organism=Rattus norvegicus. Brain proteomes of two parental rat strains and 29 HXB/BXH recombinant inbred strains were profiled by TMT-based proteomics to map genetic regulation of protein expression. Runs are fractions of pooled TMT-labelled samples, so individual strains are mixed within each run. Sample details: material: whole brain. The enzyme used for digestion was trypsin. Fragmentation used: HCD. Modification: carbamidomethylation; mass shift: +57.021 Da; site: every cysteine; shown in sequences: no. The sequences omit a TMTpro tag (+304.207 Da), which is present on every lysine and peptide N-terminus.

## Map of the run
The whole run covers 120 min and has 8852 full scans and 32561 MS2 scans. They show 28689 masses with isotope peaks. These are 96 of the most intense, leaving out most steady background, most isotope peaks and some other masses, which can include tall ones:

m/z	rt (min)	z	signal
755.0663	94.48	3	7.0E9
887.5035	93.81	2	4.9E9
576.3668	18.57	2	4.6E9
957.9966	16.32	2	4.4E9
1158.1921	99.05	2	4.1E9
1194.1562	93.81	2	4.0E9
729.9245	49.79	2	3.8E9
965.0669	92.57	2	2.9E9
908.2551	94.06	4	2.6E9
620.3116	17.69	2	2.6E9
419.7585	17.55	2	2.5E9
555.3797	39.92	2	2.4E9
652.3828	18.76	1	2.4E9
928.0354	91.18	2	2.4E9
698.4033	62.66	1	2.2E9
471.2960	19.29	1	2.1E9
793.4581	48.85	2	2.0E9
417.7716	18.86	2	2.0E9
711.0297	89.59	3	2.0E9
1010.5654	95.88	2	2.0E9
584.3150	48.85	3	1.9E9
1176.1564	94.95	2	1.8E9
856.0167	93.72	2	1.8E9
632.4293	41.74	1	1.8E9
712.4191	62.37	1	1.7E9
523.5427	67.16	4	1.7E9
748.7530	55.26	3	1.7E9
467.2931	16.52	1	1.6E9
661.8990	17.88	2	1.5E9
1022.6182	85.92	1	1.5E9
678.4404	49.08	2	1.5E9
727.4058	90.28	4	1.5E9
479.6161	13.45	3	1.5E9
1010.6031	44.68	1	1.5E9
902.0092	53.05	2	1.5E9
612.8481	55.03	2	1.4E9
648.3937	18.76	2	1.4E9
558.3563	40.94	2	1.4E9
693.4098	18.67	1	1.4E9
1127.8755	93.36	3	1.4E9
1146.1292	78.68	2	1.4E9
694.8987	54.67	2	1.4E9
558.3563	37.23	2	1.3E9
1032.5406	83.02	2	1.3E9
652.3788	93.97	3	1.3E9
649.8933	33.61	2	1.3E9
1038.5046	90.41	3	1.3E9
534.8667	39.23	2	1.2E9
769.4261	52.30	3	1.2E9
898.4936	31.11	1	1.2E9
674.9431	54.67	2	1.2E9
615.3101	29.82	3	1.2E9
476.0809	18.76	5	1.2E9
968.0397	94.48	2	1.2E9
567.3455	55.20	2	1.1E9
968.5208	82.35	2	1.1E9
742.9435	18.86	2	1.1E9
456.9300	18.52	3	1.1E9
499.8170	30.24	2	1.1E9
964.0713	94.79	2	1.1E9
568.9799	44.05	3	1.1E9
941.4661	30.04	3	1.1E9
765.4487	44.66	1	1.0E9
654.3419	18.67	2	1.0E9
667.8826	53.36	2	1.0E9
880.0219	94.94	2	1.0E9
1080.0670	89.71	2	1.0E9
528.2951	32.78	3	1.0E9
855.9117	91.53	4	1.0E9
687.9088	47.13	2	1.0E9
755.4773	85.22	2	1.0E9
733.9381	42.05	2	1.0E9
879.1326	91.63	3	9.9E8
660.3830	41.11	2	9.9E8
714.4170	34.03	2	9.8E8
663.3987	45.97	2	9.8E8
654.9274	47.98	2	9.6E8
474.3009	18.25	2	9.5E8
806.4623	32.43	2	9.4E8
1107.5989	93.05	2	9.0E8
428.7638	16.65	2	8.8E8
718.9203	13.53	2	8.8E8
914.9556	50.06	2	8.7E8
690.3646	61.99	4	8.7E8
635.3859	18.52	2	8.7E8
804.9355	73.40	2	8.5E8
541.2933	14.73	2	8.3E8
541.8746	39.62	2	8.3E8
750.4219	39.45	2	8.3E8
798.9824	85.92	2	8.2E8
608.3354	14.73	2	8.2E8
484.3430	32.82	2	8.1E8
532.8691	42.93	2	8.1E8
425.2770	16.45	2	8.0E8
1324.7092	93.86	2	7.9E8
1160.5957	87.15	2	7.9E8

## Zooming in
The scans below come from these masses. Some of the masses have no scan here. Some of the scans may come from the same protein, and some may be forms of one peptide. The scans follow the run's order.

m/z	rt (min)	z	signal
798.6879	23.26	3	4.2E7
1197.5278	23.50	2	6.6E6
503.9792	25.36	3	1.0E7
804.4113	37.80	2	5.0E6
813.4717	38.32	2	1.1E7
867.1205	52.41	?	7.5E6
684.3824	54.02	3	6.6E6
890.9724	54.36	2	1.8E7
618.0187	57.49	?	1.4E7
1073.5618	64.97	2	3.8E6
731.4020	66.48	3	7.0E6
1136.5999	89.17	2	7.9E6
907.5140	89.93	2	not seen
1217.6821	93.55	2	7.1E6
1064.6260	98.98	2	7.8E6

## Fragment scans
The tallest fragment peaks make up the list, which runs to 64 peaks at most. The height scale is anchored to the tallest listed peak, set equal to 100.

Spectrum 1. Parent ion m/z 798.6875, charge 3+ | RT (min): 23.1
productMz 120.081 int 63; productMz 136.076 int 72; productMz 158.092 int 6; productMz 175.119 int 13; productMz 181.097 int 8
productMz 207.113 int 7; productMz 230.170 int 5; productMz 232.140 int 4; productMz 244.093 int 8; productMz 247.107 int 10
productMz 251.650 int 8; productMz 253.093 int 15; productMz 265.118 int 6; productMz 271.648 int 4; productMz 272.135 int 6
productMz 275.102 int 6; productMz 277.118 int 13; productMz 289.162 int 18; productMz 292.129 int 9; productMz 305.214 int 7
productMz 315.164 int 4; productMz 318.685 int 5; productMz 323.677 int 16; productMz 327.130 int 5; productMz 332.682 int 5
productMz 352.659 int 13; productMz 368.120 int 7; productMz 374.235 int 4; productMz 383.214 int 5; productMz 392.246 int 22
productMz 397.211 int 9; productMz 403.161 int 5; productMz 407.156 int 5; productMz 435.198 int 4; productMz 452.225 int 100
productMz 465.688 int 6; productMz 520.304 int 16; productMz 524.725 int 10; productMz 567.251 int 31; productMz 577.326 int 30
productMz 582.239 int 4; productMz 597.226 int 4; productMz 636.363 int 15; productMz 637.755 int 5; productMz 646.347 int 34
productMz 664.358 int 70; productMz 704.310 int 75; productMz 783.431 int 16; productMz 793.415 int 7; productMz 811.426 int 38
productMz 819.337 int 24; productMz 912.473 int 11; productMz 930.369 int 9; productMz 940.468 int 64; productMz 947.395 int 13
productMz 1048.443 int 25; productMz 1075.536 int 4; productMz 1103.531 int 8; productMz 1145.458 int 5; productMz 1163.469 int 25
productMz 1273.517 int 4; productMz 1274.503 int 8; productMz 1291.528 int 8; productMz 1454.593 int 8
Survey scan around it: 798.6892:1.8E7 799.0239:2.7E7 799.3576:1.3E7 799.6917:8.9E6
First choice: SQGSFEYQDTQDHDYGGR
Chance of being right: 99%
Assigned peaks: imm(F) 120.081, imm(Y) 136.076, y1-NH3 158.092, y1 175.119, y2 232.140, internal-QD 244.093, internal-DH 253.093, y3-NH3 272.135, internal-FE 277.118, y3 289.162, internal-YQ 292.129, tag ion 305.214, y6^2 352.659, internal-DHD 368.120, b1 392.246, internal-YQD 407.156, y4-NH3 435.198, y4 452.225, y8-NH3^2 465.688, b2 520.304, y9^2 524.725, y5 567.251, b3 577.326, y10^2 582.239, a4 636.363, y11-NH3^2 637.755, b4-H2O 646.347, b4 664.358, y6 704.310, a5 783.431, b5-H2O 793.415, b5 811.426, y7 819.337, a6 912.473, y8-NH3 930.369, b6 940.468, y8 947.395, y9 1048.443, a7 1075.536, b7 1103.531, y10-H2O 1145.458, y10 1163.469, y11-H2O 1273.517, y11-NH3 1274.503, y11 1291.528, y12 1454.593

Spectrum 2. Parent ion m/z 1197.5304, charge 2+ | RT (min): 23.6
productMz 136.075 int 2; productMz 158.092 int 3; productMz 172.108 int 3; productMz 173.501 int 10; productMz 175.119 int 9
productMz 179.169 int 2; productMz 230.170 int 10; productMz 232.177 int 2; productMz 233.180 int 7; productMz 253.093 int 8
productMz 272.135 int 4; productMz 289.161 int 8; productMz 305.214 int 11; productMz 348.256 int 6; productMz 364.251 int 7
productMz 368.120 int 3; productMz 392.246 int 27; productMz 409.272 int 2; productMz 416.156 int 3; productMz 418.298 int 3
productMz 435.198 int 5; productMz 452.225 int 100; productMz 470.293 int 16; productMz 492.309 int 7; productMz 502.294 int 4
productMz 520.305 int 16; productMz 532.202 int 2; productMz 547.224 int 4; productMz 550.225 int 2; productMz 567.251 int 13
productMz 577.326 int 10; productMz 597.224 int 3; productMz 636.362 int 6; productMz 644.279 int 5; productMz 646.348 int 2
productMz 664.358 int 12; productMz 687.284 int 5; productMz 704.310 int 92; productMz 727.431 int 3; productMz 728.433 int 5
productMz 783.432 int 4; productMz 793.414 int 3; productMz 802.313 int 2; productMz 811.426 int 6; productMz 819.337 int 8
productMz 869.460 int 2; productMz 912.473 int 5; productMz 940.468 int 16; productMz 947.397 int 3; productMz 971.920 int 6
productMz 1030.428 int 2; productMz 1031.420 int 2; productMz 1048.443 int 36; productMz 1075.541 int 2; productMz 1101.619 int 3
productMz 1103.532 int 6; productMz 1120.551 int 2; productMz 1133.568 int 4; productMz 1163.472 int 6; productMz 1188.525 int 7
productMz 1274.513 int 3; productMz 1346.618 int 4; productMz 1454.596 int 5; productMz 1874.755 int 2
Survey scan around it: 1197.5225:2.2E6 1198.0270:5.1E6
Same neutral mass as scan 1, in a different charge state and at about the same time. Recurring here: that scan's y4, y5, y6, y7, y8, y9, y10 and y12.
First choice: SQGSFEYQDTQDHDYGGR
Chance of being right: 99%
Assigned peaks: imm(Y) 136.075, y1-NH3 158.092, y1 175.119, internal-DH 253.093, y3-NH3 272.135, y3 289.161, tag ion 305.214, a1 364.251, internal-DHD 368.120, b1 392.246, internal-HDY 416.156, y4-NH3 435.198, y4 452.225, a2 492.309, b2-H2O 502.294, b2 520.305, y5-NH3 550.225, y5 567.251, b3 577.326, a4 636.362, b4-H2O 646.348, b4 664.358, y6-NH3 687.284, y6 704.310, a5 783.432, b5-H2O 793.414, y7-NH3 802.313, b5 811.426, y7 819.337, a6 912.473, b6 940.468, y8 947.397, b14^2 971.920, y9-H2O 1030.428, y9-NH3 1031.420, y9 1048.443, a7 1075.541, b7 1103.532, y10 1163.472, precursor-H2O^2 1188.525, y11-NH3 1274.513, b9 1346.618, y12 1454.596, y16 1874.755

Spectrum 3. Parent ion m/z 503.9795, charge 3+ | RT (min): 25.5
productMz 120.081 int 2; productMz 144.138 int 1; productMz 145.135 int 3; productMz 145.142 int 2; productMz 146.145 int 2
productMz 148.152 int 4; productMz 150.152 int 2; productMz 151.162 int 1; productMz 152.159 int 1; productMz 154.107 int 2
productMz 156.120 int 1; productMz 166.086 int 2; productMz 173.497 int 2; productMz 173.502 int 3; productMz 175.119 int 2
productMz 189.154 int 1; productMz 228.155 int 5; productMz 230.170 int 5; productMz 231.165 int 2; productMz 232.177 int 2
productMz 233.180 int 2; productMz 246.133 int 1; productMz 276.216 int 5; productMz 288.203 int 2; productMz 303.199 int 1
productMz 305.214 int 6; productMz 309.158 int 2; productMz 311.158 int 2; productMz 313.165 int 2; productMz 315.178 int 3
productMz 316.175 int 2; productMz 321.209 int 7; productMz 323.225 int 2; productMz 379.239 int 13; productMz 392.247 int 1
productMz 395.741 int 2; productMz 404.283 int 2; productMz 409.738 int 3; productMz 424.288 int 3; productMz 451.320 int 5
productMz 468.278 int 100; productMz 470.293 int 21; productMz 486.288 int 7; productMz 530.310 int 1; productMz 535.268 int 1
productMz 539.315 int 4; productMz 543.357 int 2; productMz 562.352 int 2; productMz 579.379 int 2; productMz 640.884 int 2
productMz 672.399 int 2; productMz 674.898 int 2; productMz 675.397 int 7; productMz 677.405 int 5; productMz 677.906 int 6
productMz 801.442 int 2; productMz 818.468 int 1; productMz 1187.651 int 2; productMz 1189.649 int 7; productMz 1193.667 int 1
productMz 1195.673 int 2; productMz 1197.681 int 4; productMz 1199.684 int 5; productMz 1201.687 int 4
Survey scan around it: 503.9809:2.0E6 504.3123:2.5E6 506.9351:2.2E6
First choice: VREEIQK
Chance of being right: 90%
Assigned peaks: tag ion 305.214, b1 404.283, b4^2 409.738, y1 451.320, b6^2 530.310, b2-NH3 543.357, y2-NH3 562.352, y2 579.379, b3-NH3 672.399, b4-NH3 801.442, b4 818.468

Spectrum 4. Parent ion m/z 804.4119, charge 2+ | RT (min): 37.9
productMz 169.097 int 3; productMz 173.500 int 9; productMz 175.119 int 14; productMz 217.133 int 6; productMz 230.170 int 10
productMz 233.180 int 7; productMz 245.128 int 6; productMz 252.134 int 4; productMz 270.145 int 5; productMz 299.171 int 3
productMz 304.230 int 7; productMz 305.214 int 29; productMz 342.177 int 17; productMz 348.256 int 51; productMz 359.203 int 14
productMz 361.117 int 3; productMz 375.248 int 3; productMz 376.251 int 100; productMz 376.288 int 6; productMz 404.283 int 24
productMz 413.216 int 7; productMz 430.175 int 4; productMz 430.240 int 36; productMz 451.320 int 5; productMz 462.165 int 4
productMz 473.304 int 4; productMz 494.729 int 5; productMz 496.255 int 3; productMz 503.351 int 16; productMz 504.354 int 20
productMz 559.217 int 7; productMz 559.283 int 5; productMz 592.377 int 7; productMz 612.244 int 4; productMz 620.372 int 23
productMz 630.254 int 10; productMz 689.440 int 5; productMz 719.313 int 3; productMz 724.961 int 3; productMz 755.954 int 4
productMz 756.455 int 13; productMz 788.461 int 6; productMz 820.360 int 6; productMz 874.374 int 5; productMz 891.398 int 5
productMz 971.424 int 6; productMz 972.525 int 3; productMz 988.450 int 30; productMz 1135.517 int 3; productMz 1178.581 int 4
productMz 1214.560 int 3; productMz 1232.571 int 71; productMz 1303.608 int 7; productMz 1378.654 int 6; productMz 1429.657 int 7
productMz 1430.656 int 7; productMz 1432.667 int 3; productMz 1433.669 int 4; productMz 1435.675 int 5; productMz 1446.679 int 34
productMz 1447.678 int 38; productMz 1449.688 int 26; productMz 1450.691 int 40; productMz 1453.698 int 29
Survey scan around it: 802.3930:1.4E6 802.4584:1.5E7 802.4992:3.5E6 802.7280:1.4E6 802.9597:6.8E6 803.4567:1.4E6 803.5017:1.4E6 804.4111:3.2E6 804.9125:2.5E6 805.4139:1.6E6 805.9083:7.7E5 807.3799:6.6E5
First choice: APFPATCEAPSR
Chance of being right: 99%
Assigned peaks: internal-PA 169.097, y1 175.119, internal-PF-CO 217.133, internal-PF 245.128, internal-PAT-H2O 252.134, internal-PAT 270.145, tag ion 305.214, y3-NH3 342.177, a1 348.256, y3 359.203, internal-CEA 361.117, b1 376.251, y4-NH3 413.216, internal-PATC 430.175, y4 430.240, internal-ATCE 462.165, b2 473.304, y9^2 494.729, internal-PATCE 559.217, y5 559.283, a3 592.377, b3 620.372, internal-PATCEA 630.254, y6 719.313, b5 788.461, y7 820.360, y8-NH3 874.374, y8 891.398, y9-NH3 971.424, y9 988.450, y10 1135.517, b8 1178.581, y11-H2O 1214.560, y11 1232.571

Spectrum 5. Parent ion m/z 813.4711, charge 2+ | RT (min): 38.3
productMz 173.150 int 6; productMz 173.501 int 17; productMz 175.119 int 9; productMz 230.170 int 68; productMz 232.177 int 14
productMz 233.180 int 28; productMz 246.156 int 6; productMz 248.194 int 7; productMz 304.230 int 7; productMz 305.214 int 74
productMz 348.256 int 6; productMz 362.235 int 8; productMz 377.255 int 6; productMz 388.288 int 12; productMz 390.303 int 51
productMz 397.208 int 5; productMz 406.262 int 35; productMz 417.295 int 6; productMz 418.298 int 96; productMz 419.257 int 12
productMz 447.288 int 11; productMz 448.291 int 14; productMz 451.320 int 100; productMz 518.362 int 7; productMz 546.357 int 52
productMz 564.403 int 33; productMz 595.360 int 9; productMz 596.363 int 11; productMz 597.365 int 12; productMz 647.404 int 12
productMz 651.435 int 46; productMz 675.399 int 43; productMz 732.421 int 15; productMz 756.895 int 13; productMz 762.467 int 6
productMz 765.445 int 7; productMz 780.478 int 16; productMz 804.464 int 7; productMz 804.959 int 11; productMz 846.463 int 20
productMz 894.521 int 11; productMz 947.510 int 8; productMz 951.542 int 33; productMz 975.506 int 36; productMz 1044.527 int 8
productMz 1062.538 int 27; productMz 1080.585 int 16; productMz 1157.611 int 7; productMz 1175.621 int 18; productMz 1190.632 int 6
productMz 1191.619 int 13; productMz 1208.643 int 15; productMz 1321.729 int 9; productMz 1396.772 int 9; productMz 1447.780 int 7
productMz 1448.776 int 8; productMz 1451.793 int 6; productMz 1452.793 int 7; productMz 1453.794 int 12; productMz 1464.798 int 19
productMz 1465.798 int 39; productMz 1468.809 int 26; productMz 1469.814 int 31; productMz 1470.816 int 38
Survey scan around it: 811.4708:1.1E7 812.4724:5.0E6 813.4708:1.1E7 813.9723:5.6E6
First choice: LQEGNESLK
Chance of being right: 99%
Assigned peaks: tag ion 305.214, a1 390.303, b1 418.298, y1 451.320, a2 518.362, b2 546.357, y2 564.403, a3 647.404, y3 651.435, b3 675.399, b4 732.421, y4-H2O 762.467, y4 780.478, precursor-H2O^2 804.464, precursor-NH3^2 804.959, b5 846.463, y5 894.521, a6 947.510, y6 951.542, b6 975.506, b7-H2O 1044.527, b7 1062.538, y7 1080.585, b8-H2O 1157.611, b8 1175.621, y8-H2O 1190.632, y8-NH3 1191.619, y8 1208.643

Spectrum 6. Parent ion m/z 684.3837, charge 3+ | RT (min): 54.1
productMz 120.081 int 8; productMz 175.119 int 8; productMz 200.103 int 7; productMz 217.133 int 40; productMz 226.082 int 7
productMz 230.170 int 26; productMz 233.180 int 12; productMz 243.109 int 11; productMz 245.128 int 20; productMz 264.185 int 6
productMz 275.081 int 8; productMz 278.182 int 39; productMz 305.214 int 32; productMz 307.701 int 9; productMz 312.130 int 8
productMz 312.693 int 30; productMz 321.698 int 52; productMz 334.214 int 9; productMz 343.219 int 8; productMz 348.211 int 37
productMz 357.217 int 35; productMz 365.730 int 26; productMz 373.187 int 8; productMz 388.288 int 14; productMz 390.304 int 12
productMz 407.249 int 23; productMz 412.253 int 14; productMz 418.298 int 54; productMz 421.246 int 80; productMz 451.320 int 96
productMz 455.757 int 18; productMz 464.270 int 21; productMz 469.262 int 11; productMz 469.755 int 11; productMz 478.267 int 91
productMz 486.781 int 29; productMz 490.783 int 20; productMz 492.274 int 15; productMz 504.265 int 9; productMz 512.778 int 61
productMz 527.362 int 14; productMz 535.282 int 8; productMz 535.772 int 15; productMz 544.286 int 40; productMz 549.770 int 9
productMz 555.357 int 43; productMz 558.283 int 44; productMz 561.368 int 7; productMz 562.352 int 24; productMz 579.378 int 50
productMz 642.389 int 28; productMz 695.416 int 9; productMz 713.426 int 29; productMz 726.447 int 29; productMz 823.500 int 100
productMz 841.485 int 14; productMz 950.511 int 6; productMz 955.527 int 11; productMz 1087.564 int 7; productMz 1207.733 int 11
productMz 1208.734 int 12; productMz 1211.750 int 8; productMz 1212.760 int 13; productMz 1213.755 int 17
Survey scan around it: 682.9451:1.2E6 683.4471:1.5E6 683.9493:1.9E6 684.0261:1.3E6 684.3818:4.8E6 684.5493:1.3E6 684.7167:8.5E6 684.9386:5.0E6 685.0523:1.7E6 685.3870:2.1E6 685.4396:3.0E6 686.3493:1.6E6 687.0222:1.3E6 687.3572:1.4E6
First choice: LHSAQNCLPFQK
Chance of being right: 99%
Assigned peaks: imm(F) 120.081, internal-AQ 200.103, internal-PF-CO 217.133, internal-QN 243.109, internal-PF 245.128, internal-NC 275.081, b2^2 278.182, tag ion 305.214, b3-H2O^2 312.693, b3^2 321.698, b4-H2O^2 348.211, b4^2 357.217, internal-PFQ 373.187, a1 390.304, y4^2 412.253, b1 418.298, b5^2 421.246, y1 451.320, b6-H2O^2 469.262, b6-NH3^2 469.755, b6^2 478.267, a2 527.362, b7-NH3^2 549.770, b2 555.357, b7^2 558.283, y2-H2O 561.368, y2-NH3 562.352, y2 579.378, b3 642.389, b4-H2O 695.416, b4 713.426, y3 726.447, y4 823.500, b5 841.485, b6 955.527

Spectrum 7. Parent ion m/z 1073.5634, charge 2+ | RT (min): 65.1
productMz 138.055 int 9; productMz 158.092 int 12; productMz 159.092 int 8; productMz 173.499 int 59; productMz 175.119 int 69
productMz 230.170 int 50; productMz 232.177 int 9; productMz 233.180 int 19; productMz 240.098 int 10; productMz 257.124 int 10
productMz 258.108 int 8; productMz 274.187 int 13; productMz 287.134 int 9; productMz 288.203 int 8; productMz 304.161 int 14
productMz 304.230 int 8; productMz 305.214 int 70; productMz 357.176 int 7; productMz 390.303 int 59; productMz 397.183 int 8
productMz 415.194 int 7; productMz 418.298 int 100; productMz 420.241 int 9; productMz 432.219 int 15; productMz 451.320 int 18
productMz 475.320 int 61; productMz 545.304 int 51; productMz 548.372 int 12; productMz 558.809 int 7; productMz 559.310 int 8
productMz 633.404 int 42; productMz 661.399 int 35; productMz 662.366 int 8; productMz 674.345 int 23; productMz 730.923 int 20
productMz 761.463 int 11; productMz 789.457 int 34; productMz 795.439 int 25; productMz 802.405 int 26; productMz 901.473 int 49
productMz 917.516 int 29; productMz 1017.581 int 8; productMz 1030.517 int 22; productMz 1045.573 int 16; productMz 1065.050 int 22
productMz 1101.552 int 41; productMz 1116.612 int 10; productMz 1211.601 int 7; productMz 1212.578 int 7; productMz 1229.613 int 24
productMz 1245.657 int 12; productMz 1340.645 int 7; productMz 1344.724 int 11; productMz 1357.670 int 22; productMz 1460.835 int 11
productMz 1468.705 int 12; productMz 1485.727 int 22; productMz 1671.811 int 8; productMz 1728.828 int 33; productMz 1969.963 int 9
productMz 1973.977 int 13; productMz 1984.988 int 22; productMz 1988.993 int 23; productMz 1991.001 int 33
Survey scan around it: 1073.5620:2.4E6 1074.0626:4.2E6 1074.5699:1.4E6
First choice: LGWQQQAEVQELQER
Chance of being right: 99%
Assigned peaks: y1-NH3 158.092, imm(W) 159.092, y1 175.119, internal-QE-H2O 240.098, internal-QQ 257.124, internal-QE 258.108, y2-NH3 287.134, y2 304.161, tag ion 305.214, internal-EVQ 357.176, a1 390.303, y3-NH3 415.194, b1 418.298, y3 432.219, b2 475.320, y4 545.304, a3 633.404, b3 661.399, y5 674.345, a4 761.463, b4 789.457, y6 802.405, y7 901.473, b5 917.516, a6 1017.581, y8 1030.517, b6 1045.573, precursor-NH3^2 1065.050, y9 1101.552, b7 1116.612, y10-H2O 1211.601, y10-NH3 1212.578, y10 1229.613, b8 1245.657, y11-NH3 1340.645, b9 1344.724, y11 1357.670, y12-NH3 1468.705, y12 1485.727, y13 1671.811, y14 1728.828

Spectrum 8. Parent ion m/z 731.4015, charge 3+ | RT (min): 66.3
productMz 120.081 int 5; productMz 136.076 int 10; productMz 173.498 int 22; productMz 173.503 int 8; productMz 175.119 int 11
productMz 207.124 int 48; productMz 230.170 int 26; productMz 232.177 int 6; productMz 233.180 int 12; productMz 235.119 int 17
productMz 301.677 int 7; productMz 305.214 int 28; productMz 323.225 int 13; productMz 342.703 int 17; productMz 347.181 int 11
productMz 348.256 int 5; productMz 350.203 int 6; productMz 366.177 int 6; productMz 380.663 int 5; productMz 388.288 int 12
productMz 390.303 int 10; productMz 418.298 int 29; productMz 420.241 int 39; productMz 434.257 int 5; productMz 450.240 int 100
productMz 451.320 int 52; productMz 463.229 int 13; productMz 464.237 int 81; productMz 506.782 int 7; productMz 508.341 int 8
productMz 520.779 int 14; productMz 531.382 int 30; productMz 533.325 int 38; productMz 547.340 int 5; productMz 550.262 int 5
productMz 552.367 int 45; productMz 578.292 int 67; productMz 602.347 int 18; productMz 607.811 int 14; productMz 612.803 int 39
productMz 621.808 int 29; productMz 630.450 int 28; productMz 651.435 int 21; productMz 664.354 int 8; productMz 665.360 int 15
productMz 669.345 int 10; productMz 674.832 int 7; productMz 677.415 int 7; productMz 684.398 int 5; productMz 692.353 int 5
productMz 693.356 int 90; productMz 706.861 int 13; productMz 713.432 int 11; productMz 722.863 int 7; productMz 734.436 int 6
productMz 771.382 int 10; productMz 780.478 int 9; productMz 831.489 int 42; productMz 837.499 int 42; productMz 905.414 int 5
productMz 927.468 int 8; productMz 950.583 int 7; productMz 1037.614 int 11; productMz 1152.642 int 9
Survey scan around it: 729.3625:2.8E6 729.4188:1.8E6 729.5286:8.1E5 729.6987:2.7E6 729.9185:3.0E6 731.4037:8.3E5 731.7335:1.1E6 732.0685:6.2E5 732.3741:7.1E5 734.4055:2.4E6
First choice: DICPHLDSIGEVTK
Chance of being right: 99%
Assigned peaks: internal-PH-CO 207.124, internal-PH 235.119, tag ion 305.214, internal-HLD 366.177, b1 420.241, y1 451.320, internal-PHLD 463.229, b5^2 464.237, b6^2 520.779, b2 533.325, internal-PHLDS 550.262, y2 552.367, b7^2 578.292, b8-H2O^2 612.803, b8^2 621.808, y3 651.435, a3 665.360, b9-H2O^2 669.345, b3 693.356, b10^2 706.861, b11^2 771.382, y4 780.478, y5 837.499, b5 927.468, y6 950.583, y7 1037.614, y8 1152.642

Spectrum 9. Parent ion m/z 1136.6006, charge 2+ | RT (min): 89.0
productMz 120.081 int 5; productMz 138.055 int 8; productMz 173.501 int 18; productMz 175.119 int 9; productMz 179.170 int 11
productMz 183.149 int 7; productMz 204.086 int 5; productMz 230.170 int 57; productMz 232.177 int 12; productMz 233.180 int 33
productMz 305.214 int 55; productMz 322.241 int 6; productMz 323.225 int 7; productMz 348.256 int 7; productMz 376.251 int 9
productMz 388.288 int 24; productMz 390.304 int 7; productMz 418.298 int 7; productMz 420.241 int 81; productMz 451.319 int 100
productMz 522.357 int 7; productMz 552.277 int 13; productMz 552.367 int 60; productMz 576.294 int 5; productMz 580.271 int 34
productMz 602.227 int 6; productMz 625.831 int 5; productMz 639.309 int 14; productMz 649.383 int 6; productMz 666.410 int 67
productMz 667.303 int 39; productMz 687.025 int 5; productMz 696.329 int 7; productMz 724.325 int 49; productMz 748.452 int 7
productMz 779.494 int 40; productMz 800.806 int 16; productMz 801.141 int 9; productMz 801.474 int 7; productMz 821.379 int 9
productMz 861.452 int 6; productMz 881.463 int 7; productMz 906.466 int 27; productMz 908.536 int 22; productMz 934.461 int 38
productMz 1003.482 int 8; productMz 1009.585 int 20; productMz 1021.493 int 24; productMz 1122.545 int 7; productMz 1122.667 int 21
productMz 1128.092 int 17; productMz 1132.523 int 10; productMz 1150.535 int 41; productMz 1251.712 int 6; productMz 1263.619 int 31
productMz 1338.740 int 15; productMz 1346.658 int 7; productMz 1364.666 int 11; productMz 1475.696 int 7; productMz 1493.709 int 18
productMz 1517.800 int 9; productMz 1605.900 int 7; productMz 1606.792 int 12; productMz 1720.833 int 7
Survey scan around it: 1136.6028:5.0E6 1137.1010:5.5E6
First choice: DCSGPLSELTELNTK
Chance of being right: 99%
Assigned peaks: tag ion 305.214, b1 420.241, y1 451.319, a2 552.277, y2 552.367, b2 580.271, a3 639.309, y3-NH3 649.383, y3 666.410, b3 667.303, a4 696.329, b4 724.325, y4 779.494, b5 821.379, a6 906.466, y5 908.536, b6 934.461, b7-H2O 1003.482, y6 1009.585, b7 1021.493, a8 1122.545, y7 1122.667, precursor-NH3^2 1128.092, b8-H2O 1132.523, b8 1150.535, y8 1251.712, b9 1263.619, y9 1338.740, b10-H2O 1346.658, b10 1364.666, b11-H2O 1475.696, b11 1493.709, y12 1605.900, b12 1606.792, b13 1720.833

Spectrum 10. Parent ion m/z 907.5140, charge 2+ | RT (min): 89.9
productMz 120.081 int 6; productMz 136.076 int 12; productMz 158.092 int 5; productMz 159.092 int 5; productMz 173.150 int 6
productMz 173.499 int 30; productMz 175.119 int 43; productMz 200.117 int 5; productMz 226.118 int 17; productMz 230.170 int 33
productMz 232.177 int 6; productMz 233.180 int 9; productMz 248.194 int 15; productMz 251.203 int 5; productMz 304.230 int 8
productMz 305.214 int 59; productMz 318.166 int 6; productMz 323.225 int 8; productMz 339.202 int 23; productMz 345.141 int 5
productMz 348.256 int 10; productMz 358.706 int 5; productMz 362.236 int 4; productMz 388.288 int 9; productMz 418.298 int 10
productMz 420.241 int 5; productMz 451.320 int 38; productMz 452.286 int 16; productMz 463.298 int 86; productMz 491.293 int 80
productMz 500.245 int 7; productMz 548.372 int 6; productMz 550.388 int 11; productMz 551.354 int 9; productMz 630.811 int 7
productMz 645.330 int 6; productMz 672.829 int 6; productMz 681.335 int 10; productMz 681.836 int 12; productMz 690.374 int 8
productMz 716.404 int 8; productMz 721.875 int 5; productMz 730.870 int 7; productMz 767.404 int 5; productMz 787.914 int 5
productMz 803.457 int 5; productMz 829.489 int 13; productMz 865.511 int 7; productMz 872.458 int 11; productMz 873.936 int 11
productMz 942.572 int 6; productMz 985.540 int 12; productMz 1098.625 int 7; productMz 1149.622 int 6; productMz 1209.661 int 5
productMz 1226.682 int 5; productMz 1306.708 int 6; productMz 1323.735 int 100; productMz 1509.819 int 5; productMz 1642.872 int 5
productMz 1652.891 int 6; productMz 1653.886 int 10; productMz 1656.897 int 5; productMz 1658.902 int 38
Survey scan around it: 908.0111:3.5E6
First choice: WPQLIVQQNLDR
Chance of being right: 99%
Assigned peaks: y1-NH3 158.092, imm(W) 159.092, y1 175.119, internal-PQ 226.118, tag ion 305.214, internal-PQL 339.202, internal-PQLI 452.286, a1 463.298, b1 491.293, y4-NH3 500.245, internal-PQLIV 551.354, y5 645.330, b3 716.404, b4 829.489, y7 872.458, b5 942.572, y8 985.540, y9 1098.625, y10-NH3 1209.661, y10 1226.682, y11-NH3 1306.708, y11 1323.735

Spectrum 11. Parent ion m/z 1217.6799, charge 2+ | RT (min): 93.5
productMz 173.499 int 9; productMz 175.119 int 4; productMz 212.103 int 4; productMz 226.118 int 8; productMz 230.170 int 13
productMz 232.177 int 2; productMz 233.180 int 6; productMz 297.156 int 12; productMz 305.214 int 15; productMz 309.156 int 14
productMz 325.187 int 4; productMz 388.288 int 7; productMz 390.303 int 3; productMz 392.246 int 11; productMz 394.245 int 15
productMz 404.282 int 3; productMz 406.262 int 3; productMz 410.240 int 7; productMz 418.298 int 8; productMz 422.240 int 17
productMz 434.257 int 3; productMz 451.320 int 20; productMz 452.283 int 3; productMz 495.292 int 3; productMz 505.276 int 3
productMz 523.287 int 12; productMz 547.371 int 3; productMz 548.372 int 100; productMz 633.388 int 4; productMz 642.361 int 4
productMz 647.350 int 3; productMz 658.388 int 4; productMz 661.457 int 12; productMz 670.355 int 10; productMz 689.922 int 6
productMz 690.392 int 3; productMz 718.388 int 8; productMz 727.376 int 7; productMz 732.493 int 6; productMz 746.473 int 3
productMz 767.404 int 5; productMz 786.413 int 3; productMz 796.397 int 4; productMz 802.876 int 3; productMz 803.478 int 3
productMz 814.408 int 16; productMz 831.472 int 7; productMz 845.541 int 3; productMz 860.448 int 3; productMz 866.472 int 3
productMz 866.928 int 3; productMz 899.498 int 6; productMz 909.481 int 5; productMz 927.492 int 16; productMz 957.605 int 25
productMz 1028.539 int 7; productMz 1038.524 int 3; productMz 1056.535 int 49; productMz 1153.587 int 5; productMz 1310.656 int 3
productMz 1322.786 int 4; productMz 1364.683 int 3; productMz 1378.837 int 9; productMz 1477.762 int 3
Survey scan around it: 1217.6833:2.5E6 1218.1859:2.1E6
First choice: SMFGSLEPPNIPQALPK
Chance of being right: 99%
Assigned peaks: internal-PN 212.103, internal-PQ 226.118, internal-PQA 297.156, tag ion 305.214, internal-PPN 309.156, internal-PNI 325.187, b1 392.246, internal-IPQA 410.240, internal-PPNI 422.240, y1 451.320, a2 495.292, b2-H2O 505.276, b2 523.287, y2 548.372, a3 642.361, internal-PPNIPQ 647.350, y3 661.457, b3 670.355, y10^2 689.922, b4 727.376, y4 732.493, a5 786.413, b5-H2O 796.397, b5 814.408, a6 899.498, b6-H2O 909.481, b6 927.492, y6 957.605, a7 1028.539, b7-H2O 1038.524, b7 1056.535, b8 1153.587, b10 1364.683, y10 1378.837, b11 1477.762

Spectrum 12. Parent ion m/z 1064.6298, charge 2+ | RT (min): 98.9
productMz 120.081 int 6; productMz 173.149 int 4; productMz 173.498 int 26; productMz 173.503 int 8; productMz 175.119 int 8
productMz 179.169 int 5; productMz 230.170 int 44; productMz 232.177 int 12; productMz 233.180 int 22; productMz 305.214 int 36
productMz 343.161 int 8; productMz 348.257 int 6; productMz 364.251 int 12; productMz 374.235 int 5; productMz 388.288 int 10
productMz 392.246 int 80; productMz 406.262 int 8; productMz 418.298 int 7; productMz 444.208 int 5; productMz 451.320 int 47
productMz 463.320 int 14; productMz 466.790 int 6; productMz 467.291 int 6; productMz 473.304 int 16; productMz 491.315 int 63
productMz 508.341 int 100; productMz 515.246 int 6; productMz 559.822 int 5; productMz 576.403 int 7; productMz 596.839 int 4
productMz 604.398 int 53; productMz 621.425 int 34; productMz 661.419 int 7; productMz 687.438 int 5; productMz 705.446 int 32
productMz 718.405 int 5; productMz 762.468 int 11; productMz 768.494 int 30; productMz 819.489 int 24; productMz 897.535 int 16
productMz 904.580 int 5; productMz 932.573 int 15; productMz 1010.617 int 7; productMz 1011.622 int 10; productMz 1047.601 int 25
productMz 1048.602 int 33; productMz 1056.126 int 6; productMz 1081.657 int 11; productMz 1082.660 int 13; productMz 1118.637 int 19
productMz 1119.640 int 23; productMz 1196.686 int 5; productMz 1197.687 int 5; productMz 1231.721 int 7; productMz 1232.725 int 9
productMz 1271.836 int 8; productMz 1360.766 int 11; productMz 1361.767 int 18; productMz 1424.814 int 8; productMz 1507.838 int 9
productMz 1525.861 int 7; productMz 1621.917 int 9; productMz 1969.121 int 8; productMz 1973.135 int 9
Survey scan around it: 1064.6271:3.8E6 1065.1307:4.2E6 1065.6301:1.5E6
First choice: SVLTGGLDALEFIGK
Chance of being right: 99%
Assigned peaks: imm(F) 120.081, tag ion 305.214, internal-GGLD 343.161, a1 364.251, b1 392.246, y1 451.320, a2 463.320, b2-H2O 473.304, b2 491.315, y2 508.341, a3 576.403, b3 604.398, y3 621.425, b4-H2O 687.438, b4 705.446, b5 762.468, y4 768.494, b6 819.489, y5 897.535, a7 904.580, b7 932.573, y6 1010.617, b8 1047.601, b8 iso1 1048.602, y7 1081.657, y7 iso1 1082.660, b9 1118.637, b9 iso1 1119.640, y8 1196.686, y8 iso1 1197.687, b10 1231.721, b10 iso1 1232.725, b11 1360.766, b11 iso1 1361.767, b12 1507.838

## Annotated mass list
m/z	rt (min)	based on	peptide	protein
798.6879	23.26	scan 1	SQGSFEYQDTQDHDYGGR	Bsn
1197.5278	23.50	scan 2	SQGSFEYQDTQDHDYGGR	Bsn
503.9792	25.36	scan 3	VREEIQK	Apoa4
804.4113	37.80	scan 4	APFPATCEAPSR	Bsn
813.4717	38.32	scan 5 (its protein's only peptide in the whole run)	LQEGNESLK	Stat2 (rests on one peptide)
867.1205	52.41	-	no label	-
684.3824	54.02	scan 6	LHSAQNCLPFQK	Pik3r4
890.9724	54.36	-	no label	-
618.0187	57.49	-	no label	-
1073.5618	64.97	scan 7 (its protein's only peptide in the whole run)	LGWQQQAEVQELQER	Mtus2 (rests on one peptide)
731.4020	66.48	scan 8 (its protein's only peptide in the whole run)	DICPHLDSIGEVTK	Usp20 (rests on one peptide)
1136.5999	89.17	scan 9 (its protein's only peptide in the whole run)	DCSGPLSELTELNTK	Bnip1 (rests on one peptide)
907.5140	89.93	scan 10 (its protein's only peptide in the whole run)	WPQLIVQQNLDR	Pcdh9 (rests on one peptide)
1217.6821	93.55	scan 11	SMFGSLEPPNIPQALPK	Pik3r4
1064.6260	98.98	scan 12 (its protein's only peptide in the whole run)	SVLTGGLDALEFIGK	Fam114a1 (rests on one peptide)

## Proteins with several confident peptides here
- Scans 1, 2 and 4: 2 peptides of RCG25274, isoform CRA_a (Bsn, A6I338). These scans cover residues 1217-1234 and 2468-2479 of its 3933 residues.
- Scans 6 and 11: 2 peptides of Phosphoinositide 3-kinase regulatory subunit 4 (Pik3r4, P0C0R5). These scans cover residues 78-89 and 861-877 of its 1358 residues.